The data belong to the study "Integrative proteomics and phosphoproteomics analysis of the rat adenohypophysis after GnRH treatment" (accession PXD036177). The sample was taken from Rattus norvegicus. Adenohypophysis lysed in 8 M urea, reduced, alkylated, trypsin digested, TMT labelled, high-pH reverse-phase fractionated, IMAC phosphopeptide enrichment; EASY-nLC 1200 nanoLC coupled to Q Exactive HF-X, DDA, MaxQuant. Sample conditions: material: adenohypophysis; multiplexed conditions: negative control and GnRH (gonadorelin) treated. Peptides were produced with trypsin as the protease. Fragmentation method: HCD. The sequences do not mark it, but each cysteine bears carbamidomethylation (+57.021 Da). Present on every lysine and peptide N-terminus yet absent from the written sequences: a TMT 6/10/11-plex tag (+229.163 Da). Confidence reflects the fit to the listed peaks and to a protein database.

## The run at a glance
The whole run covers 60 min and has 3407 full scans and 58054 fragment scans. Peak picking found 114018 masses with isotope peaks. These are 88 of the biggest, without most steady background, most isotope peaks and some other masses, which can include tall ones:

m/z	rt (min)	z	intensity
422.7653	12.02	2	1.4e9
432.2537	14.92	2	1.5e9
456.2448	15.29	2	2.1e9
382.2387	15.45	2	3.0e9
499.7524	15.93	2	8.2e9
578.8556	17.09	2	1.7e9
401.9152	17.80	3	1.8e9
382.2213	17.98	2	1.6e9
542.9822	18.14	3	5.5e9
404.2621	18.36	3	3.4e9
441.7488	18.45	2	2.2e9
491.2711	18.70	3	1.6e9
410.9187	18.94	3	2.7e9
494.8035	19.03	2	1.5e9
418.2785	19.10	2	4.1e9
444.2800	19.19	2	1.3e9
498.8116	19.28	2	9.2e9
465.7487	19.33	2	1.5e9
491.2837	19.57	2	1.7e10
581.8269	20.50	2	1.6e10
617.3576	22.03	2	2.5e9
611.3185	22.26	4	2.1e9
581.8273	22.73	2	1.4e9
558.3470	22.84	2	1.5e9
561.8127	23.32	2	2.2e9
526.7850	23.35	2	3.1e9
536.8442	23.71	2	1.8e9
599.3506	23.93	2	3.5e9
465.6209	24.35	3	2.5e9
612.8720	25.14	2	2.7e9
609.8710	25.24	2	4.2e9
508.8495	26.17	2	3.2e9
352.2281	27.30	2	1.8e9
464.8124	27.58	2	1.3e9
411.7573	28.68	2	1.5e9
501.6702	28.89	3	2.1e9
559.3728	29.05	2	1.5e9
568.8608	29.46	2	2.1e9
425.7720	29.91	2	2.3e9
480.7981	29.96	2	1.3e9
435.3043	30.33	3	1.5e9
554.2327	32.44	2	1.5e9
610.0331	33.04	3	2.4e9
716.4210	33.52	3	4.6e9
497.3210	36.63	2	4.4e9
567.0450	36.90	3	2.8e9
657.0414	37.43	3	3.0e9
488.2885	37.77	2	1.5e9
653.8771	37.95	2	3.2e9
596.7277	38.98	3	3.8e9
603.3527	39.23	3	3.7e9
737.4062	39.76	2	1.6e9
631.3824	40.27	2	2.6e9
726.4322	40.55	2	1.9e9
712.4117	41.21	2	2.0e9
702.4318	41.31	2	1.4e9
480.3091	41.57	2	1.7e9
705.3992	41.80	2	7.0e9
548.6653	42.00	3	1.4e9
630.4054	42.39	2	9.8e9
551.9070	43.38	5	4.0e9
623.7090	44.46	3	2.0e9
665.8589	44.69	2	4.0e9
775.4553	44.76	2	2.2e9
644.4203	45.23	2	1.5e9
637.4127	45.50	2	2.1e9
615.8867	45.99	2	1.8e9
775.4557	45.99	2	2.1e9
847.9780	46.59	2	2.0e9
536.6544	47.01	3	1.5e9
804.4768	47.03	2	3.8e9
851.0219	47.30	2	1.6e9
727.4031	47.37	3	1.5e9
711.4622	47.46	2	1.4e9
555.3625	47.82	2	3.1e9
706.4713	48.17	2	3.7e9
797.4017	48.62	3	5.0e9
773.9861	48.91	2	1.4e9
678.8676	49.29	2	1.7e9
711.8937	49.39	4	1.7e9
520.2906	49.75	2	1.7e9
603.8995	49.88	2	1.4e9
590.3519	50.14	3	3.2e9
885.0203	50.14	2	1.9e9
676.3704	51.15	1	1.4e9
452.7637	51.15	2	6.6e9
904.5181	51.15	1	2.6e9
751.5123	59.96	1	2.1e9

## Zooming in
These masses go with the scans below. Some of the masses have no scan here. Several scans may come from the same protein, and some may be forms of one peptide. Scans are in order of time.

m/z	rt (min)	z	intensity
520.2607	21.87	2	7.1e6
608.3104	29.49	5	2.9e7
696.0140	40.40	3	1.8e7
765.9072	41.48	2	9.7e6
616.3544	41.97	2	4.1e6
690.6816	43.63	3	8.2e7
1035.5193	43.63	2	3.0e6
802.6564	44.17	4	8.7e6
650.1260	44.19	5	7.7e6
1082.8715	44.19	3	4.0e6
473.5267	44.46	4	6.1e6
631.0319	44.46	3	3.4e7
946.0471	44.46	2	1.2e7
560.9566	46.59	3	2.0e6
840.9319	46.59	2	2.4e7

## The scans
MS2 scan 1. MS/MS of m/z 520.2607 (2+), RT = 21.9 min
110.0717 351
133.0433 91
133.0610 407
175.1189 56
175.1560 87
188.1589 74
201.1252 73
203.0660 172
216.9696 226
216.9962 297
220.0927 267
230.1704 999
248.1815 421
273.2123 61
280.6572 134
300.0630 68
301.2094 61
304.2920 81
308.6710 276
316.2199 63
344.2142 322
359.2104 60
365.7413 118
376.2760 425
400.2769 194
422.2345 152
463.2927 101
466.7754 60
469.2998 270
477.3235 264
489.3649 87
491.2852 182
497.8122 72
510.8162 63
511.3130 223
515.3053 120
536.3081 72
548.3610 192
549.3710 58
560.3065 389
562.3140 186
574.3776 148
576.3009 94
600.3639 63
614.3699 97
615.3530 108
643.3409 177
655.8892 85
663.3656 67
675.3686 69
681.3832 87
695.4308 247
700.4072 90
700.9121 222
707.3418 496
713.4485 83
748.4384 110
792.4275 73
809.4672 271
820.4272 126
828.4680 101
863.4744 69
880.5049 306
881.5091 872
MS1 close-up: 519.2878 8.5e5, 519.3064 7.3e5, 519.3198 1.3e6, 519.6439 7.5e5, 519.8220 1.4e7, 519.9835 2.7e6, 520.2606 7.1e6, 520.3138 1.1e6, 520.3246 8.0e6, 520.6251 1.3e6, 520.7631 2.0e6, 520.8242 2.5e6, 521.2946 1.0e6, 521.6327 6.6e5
Sequence: AVCM(+15.99)LSN [99%]
Peak identities: immonium C(cam) = 133.0433; y(1) = 133.0610; y(2)-NH3 = 203.0660; y(2) = 220.0927; intact tag = 230.1704; a(1) = 273.2123; b(1) = 301.2094; b(2) = 400.2769; b(3) = 560.3065; b(4)-CH4SO = 643.3409; b(4) = 707.3418; a(5) = 792.4275; b(5) = 820.4272

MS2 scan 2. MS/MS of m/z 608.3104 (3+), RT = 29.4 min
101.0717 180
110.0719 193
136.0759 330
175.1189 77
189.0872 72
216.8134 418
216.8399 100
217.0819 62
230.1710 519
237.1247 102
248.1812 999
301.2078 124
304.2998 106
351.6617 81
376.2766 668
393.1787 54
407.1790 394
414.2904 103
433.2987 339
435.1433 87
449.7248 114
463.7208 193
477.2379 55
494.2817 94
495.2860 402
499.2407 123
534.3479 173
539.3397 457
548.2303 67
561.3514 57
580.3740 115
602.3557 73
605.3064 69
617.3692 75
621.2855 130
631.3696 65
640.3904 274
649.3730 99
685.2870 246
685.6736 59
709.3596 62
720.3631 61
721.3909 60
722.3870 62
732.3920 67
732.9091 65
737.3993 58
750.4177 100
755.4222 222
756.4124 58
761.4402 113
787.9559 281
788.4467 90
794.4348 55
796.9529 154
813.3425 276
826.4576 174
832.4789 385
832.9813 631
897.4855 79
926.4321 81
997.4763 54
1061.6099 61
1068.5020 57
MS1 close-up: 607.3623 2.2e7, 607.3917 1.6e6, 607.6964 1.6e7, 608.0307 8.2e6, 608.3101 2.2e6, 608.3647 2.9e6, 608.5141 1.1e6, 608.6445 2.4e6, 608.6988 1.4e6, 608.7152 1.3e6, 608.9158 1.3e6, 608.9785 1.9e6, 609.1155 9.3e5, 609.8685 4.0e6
Sequence: unassigned

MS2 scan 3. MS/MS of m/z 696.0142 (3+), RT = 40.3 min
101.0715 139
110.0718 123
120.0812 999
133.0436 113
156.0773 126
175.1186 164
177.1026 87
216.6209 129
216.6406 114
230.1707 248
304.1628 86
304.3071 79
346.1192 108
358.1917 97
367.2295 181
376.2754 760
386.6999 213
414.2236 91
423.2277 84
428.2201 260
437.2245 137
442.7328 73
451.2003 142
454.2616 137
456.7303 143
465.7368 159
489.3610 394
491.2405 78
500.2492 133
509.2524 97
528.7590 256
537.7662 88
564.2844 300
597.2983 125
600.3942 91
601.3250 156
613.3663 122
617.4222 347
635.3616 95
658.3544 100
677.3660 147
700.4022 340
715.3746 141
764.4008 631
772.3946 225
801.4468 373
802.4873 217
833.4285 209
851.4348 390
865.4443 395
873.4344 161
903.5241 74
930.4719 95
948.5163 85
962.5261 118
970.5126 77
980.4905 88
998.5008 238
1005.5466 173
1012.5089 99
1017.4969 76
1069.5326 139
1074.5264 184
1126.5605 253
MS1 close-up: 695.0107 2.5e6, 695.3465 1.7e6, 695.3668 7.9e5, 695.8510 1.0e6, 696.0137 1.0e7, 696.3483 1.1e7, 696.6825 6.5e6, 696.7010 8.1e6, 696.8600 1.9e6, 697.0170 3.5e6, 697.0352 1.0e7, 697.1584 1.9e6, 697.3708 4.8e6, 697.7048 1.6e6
Sequence: HSFGGGTGSGFTSLLM(+15.99)ER [99%]
Peak identities: immonium H = 110.0718; immonium F = 120.0812; y(1) = 175.1186; intact tag = 230.1707; y(2) = 304.1628; b(5)++ = 358.1917; b(1) = 367.2295; b(6)++ = 386.6999; b(7)-H2O++ = 428.2201; b(7)++ = 437.2245; y(3) = 451.2003; b(2) = 454.2616; b(8)-H2O++ = 456.7303; b(8)++ = 465.7368; b(9)-H2O++ = 500.2492; b(9)++ = 509.2524; b(10)-H2O++ = 528.7590; b(10)++ = 537.7662; y(4) = 564.2844; b(3) = 601.3250; y(5)-CH4SO = 613.3663; b(4) = 658.3544; y(5) = 677.3660; y(6)-CH4SO = 700.4022; b(5) = 715.3746; y(6) = 764.4008; b(6) = 772.3946; y(7)-CH4SO = 801.4468; y(7) = 865.4443; b(7) = 873.4344; b(8) = 930.4719; y(8)-CH4SO = 948.5163; y(8) = 1012.5089; b(9) = 1017.4969; y(9) = 1069.5326; b(10) = 1074.5264

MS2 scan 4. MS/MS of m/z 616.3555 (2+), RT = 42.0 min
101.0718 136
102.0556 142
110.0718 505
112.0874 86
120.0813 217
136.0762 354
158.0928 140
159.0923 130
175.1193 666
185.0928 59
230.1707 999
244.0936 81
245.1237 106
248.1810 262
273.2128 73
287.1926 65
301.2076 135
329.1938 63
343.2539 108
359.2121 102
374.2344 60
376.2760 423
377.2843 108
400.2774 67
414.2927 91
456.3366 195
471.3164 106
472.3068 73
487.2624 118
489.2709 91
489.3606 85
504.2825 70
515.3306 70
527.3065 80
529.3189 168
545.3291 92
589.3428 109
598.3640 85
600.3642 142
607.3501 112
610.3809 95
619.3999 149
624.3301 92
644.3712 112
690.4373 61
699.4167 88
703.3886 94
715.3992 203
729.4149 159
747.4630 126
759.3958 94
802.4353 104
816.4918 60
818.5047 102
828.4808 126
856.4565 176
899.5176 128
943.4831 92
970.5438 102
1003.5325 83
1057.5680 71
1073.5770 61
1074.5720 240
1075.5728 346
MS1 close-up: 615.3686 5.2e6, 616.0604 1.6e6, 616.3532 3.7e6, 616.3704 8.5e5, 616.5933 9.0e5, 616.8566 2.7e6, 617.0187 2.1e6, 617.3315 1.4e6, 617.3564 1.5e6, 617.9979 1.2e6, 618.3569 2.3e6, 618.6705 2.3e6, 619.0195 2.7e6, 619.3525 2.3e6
Sequence: GLEWIAASR [99%]
Peak identities: immonium E = 102.0556; immonium R-NH3 = 112.0874; y(1)-NH3 = 158.0928; immonium W = 159.0923; y(1) = 175.1193; intact tag = 230.1707; y(2)-NH3 = 245.1237; b(1) = 287.1926; b(2) = 400.2774; b(3) = 529.3189; p-H2O++ = 607.3501; y(6) = 703.3886; b(4) = 715.3992; b(5) = 828.4808; b(6) = 899.5176

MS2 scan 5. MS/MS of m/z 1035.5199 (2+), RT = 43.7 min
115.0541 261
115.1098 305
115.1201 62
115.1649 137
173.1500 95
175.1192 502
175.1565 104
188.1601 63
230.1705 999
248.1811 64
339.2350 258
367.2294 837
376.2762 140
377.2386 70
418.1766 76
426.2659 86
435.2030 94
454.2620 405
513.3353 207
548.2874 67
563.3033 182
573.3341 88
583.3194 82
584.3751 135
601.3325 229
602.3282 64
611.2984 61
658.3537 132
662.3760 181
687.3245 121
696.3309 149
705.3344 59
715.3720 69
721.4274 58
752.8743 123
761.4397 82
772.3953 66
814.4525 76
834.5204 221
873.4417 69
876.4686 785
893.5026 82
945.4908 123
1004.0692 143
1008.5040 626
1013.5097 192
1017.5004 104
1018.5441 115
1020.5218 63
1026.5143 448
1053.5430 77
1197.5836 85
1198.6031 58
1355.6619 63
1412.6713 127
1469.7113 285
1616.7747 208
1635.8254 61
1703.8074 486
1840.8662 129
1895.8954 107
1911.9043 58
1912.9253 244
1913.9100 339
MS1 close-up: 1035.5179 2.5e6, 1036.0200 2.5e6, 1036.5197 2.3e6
Against scan 3, this peptide measures about 16.00 Da lighter. Shared peaks include scan 3's b(2), b(3), b(4), b(5), b(6), b(7), b(9) and y(1). Shifted by that mass: that scan's y(3) to 435.2030, y(4) to 548.2874, y(9) to 1053.5430.
Sequence: HSFGGGTGSGFTSLLMER [99%]
Peak identities: y(1) = 175.1192; intact tag = 230.1705; a(1) = 339.2350; b(1) = 367.2294; y(3)-NH3 = 418.1766; a(2) = 426.2659; y(3) = 435.2030; b(2) = 454.2620; y(4) = 548.2874; a(3) = 573.3341; b(3)-H2O = 583.3194; b(3) = 601.3325; b(11)++ = 611.2984; b(4) = 658.3537; b(13)-H2O++ = 696.3309; b(13)++ = 705.3344; b(5) = 715.3720; b(14)-H2O++ = 752.8743; b(6) = 772.3953; b(7) = 873.4417; b(9) = 1017.5004; p-H2O++ = 1026.5143; y(9) = 1053.5430; y(11) = 1197.5836; y(13) = 1355.6619; y(14) = 1412.6713; y(15) = 1469.7113; y(16) = 1616.7747; b(15) = 1635.8254; y(17) = 1703.8074

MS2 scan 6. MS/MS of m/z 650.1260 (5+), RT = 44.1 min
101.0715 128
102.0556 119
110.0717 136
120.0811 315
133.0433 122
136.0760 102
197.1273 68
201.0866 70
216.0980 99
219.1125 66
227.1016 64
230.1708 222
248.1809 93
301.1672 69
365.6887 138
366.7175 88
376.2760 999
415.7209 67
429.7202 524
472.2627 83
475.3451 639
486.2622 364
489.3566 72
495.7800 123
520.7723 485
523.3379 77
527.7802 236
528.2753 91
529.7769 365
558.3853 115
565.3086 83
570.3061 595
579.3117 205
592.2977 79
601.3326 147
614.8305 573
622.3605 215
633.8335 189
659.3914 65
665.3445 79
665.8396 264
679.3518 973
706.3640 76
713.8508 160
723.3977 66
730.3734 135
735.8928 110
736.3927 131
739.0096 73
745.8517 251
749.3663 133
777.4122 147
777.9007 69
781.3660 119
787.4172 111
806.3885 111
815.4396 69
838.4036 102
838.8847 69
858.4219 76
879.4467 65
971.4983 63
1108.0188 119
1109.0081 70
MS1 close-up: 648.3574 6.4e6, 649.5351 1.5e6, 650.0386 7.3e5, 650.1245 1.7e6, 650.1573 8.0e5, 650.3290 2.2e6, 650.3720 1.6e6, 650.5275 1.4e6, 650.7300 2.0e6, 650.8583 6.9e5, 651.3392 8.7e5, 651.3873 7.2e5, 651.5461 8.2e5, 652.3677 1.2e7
Sequence: AYHEQLSVAEITNACFEPANQM(+15.99)VK and a sodium ion in place of a proton (+21.982 Da), position not fixed by the fragments [75%] or AYHEQLSVAEITNACFEP(+15.99)ANQMVK plus a sodium ion in place of a proton (+21.982 Da), site not determined [10%]
Too few site-determining ions to place the modification firmly.
Peak identities, taking the likeliest candidate: immonium Q = 101.0715; immonium E = 102.0556; immonium H = 110.0717; immonium F = 120.0811; immonium C(cam) = 133.0433; immonium Y = 136.0760; int. AE = 201.0866; int. TN = 216.0980; intact tag = 230.1708; b(3)++ = 301.1672; b(4)++ = 365.6887; y(1) = 376.2760; b(5)++ = 429.7202; y(2) = 475.3451; b(6)++ = 486.2622; b(7)-H2O++ = 520.7723; b(7)++ = 529.7769; y(3)-CH4SO = 558.3853; b(8)-H2O++ = 570.3061; b(8)++ = 579.3117; y(8)++ = 592.2977; b(3) = 601.3326; b(9)++ = 614.8305; y(9)-CH4SO++ = 633.8335; y(9)++ = 665.8396; b(10)++ = 679.3518; y(10)-CH4SO++ = 713.8508; b(4) = 730.3734; b(11)++ = 735.8928; b(11)++ isotope = 736.3927; y(10)++ = 745.8517; y(11)-CH4SO++ = 749.3663; b(12)-H2O++ = 777.4122; b(12)-NH3++ = 777.9007; y(11)++ = 781.3660; b(5) = 858.4219; b(17)++ = 1108.0188

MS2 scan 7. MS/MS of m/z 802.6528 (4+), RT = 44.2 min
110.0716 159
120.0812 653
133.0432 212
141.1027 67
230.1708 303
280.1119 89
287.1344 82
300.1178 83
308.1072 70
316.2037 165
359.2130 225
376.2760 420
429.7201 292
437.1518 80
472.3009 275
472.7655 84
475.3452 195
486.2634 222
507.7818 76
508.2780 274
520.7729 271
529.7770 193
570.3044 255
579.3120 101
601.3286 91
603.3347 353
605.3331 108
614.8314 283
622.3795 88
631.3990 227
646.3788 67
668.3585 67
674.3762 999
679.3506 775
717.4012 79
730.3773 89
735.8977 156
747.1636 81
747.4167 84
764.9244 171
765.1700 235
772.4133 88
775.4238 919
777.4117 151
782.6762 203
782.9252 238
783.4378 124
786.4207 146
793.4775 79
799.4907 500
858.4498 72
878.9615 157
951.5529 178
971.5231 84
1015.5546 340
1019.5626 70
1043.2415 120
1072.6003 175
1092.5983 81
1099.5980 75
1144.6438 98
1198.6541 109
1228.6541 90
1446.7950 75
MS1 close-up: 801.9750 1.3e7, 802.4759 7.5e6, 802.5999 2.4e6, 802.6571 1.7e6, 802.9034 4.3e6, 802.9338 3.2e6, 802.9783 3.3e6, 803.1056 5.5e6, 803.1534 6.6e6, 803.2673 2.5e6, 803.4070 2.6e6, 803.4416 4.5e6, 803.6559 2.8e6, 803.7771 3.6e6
Sequence: AYHEQLSVAEITNACFEPAN(-17.03)QM(+15.99)VK [45%] or AYHEQLSVAEITNACFEPANQ(-17.03)M(+15.99)VK [25%]
Too few site-determining ions to place the modification firmly.
Peak identities, taking the likeliest candidate: immonium H = 110.0716; immonium F = 120.0812; immonium C(cam) = 133.0432; intact tag = 230.1708; int. CF-CO = 280.1119; int. TNA = 287.1344; int. CF = 308.1072; y(1) = 376.2760; b(5)++ = 429.7201; int. CFE = 437.1518; y(2) = 475.3452; b(6)++ = 486.2634; y(7)++ = 508.2780; b(7)-H2O++ = 520.7729; b(7)++ = 529.7770; b(8)-H2O++ = 570.3044; b(8)++ = 579.3120; b(3) = 601.3286; b(9)++ = 614.8314; y(3) = 622.3795; b(10)++ = 679.3506; b(4) = 730.3773; b(11)++ = 735.8977; b(12)-H2O++ = 777.4117; b(12)++ = 786.4207; b(14)++ = 878.9615; y(7)-CH4SO = 951.5529; b(6) = 971.5231; y(7) = 1015.5546; b(9) = 1228.6541

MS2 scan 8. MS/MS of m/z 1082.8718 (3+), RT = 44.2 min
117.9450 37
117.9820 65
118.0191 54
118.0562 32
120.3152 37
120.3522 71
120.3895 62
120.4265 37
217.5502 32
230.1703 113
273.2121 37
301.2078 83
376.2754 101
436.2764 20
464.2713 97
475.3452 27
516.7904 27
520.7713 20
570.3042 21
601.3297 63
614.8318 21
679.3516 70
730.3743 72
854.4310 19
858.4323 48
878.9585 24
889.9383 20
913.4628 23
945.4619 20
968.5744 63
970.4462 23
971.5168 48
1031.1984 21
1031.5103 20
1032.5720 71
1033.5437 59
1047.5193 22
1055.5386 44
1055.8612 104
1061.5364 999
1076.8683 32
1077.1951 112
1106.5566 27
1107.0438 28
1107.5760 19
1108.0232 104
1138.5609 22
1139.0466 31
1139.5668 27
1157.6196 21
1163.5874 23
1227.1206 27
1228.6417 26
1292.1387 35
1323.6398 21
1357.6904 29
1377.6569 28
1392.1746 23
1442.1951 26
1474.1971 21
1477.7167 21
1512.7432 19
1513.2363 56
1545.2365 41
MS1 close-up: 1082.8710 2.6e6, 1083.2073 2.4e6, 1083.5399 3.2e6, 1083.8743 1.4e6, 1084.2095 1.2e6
Sequence: AYHEQLSVAEITNACFEPANQM(+15.99)VK with a sodium ion in place of a proton (+21.982 Da) (unlocalised) [80%] or AYHEQLSVAEITNACFEP(+15.99)ANQMVK with a sodium ion in place of a proton (+21.982 Da); the site is not settled [10%]
Too few site-determining ions to place the modification firmly.
Peak identities, taking the likeliest candidate: intact tag = 230.1703; a(1) = 273.2121; b(1) = 301.2078; y(1) = 376.2754; a(2) = 436.2764; b(2) = 464.2713; y(2) = 475.3452; y(7)++ = 516.7904; b(7)-H2O++ = 520.7713; b(8)-H2O++ = 570.3042; b(3) = 601.3297; b(9)++ = 614.8318; b(10)++ = 679.3516; b(4) = 730.3743; b(5) = 858.4323; b(14)++ = 878.9585; y(14)-CH4SO++ = 913.4628; y(14)++ = 945.4619; y(7)-CH4SO = 968.5744; b(6) = 971.5168; y(7) = 1032.5720; p-CH4SO+++ = 1061.5364; p-H2O+++ = 1076.8683; p-NH3+++ = 1077.1951; b(17)++ = 1108.0232; b(8) = 1157.6196; y(21)++ = 1323.6398; b(10) = 1357.6904; y(22)++ = 1392.1746

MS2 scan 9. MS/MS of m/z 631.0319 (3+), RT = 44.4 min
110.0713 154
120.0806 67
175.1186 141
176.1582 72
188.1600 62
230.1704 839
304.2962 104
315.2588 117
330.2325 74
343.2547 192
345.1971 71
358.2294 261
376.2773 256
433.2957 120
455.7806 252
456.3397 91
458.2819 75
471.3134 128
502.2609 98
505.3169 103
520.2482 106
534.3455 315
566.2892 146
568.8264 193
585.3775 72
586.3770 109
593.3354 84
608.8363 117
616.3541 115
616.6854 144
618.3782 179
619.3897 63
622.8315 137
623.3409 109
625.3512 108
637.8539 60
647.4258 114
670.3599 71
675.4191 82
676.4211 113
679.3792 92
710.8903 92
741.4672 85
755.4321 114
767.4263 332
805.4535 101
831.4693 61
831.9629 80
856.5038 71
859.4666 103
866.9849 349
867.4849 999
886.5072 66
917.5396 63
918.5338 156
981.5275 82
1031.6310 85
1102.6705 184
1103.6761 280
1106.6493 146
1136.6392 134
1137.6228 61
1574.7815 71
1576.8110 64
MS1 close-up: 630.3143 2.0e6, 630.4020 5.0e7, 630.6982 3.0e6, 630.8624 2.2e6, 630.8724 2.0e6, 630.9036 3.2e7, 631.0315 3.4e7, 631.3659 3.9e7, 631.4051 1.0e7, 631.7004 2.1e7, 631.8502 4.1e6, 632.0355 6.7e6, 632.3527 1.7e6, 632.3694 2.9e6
Sequence: QLFHPEQLITGK with a sodium ion in place of a proton (+21.982 Da) (unlocalised) [90%]
Peak identities: immonium H = 110.0713; immonium F = 120.0806; intact tag = 230.1704; a(1) = 330.2325; b(1) = 358.2294; y(1) = 376.2773; y(2) = 433.2957; b(2) = 471.3134; b(6)++ = 502.2609; y(3) = 534.3455; b(7)++ = 566.2892; y(8)++ = 568.8264; b(3) = 618.3782; b(8)++ = 622.8315; p-NH3+++ = 625.3512; y(4) = 647.4258; b(9)-H2O++ = 670.3599; b(9)++ = 679.3792; y(10)++ = 710.8903; b(4) = 755.4321; y(11)++ = 767.4263; y(8) = 1136.6392

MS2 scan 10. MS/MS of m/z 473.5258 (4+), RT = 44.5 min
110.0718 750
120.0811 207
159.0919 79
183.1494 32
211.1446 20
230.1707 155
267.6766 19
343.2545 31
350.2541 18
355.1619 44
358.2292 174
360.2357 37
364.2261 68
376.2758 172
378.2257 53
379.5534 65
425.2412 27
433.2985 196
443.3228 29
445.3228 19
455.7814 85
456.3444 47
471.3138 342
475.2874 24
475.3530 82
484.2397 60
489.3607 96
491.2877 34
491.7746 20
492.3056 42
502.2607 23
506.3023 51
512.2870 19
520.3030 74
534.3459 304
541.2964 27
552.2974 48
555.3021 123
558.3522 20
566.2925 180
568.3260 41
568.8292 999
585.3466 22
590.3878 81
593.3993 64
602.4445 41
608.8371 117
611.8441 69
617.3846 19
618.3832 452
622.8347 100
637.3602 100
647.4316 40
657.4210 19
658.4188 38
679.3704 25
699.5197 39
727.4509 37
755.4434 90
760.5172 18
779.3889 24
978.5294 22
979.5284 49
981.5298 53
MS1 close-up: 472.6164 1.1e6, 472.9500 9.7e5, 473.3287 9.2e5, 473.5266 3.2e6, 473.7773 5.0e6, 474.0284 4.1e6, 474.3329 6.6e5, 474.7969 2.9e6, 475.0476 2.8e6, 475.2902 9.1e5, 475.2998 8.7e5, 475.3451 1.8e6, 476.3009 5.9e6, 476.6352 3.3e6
Same neutral mass as scan 9, in a different charge state and at about the same time. Shared peaks include scan 9's b(7)++, b(8)++, b(9)++, y(1), y(2), y(3), y(4) and y(8)++.
Sequence: QLFHPEQLITGK, carrying a sodium ion in place of a proton (+21.982 Da) at an undetermined site [90%]
Peak identities: immonium H = 110.0718; immonium F = 120.0811; intact tag = 230.1707; y(3)++ = 267.6766; b(1) = 358.2292; y(1) = 376.2758; b(4)++ = 378.2257; y(9)+++ = 425.2412; y(2) = 433.2985; a(2) = 443.3228; b(2) = 471.3138; b(6)++ = 502.2607; y(7)++ = 520.3030; y(3) = 534.3459; b(7)++ = 566.2925; y(8)++ = 568.8292; a(3) = 590.3878; b(3) = 618.3832; b(8)++ = 622.8347; y(9)++ = 637.3602; y(4) = 647.4316; b(9)++ = 679.3704; a(4) = 727.4509; b(4) = 755.4434; y(5) = 760.5172

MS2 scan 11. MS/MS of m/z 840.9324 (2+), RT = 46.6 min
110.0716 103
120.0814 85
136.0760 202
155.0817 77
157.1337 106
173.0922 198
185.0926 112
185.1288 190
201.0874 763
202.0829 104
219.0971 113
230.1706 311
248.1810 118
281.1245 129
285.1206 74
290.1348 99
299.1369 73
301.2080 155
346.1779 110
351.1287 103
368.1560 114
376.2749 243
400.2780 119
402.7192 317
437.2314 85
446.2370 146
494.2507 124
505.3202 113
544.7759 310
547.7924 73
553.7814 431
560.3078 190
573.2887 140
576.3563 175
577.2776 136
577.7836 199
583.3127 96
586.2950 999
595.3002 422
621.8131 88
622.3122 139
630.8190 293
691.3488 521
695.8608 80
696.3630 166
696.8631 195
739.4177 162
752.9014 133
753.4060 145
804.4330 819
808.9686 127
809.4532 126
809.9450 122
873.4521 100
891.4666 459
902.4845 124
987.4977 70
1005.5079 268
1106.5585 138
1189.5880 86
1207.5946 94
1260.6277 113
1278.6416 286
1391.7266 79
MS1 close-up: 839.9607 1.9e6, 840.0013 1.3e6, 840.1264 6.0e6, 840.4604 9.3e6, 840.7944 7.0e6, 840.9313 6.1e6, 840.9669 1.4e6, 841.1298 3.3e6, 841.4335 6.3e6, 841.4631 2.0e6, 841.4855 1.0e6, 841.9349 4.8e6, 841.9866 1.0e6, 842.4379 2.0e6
Against scan 1, the neutral mass is about 641.34 Da heavier. Shared peaks include that scan's b(1), b(2) and b(3).
Sequence: AVCMLSNTTAIAEA [99%]
Peak identities: y(2)-H2O = 201.0874; y(2) = 219.0971; intact tag = 230.1706; y(3) = 290.1348; b(1) = 301.2080; b(2) = 400.2780; b(3) = 560.3078; b(4) = 691.3488; b(5) = 804.4330; b(6)-H2O = 873.4521; b(6) = 891.4666; b(7)-H2O = 987.4977; b(7) = 1005.5079; b(8) = 1106.5585; b(9)-H2O = 1189.5880; b(9) = 1207.5946; b(10)-H2O = 1260.6277; b(10) = 1278.6416; b(11) = 1391.7266

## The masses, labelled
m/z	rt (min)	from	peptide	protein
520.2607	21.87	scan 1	AVCM(+15.99)LSN	Tuba4a (or a close relative)
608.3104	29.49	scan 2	no label	-
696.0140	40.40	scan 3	HSFGGGTGSGFTSLLM(+15.99)ER	Tuba4a (or a close relative)
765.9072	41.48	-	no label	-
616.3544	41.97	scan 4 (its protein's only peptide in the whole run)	GLEWIAASR	Ig-like domain-containing protein (A0A8I6A7R6) (rests on one peptide)
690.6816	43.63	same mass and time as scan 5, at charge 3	HSFGGGTGSGFTSLLMER	Tuba4a (or a close relative)
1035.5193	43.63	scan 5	HSFGGGTGSGFTSLLMER	Tuba4a (or a close relative)
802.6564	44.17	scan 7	AYHEQLSVAEITNACFEPAN(-17.03)QM(+15.99)VK (only a guess)	Tuba4a (or a close relative), if the peptide is right
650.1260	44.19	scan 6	AYHEQLSVAEITNACFEPANQM(+15.99)VK, carrying a sodium ion in place of a proton (+21.982 Da) at an undetermined site (site uncertain)	Tuba4a (or a close relative)
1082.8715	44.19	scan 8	AYHEQLSVAEITNACFEPANQM(+15.99)VK plus a sodium ion in place of a proton (+21.982 Da), site not determined (site uncertain)	Tuba4a (or a close relative)
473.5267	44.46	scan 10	QLFHPEQLITGK and a sodium ion in place of a proton (+21.982 Da), position not fixed by the fragments	Tuba4a (or a close relative)
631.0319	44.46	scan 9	QLFHPEQLITGK, carrying a sodium ion in place of a proton (+21.982 Da) at an undetermined site	Tuba4a (or a close relative)
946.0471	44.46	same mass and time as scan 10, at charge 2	QLFHPEQLITGK and a sodium ion in place of a proton (+21.982 Da), position not fixed by the fragments	Tuba4a (or a close relative)
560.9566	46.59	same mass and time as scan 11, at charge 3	AVCMLSNTTAIAEA	Tuba4a (or a close relative)
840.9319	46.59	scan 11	AVCMLSNTTAIAEA	Tuba4a (or a close relative)

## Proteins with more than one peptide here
- Scans 1, 3, 5, 6, 8, 9, 10 and 11: 5 peptides of Tubulin alpha-4A chain (Tuba4a, Q5XIF6). These scans cover residues 85-96, 139-156, 281-304 and 374-387 of its 448 residues. Each could also come from a close relative. Scan 7 may belong here too.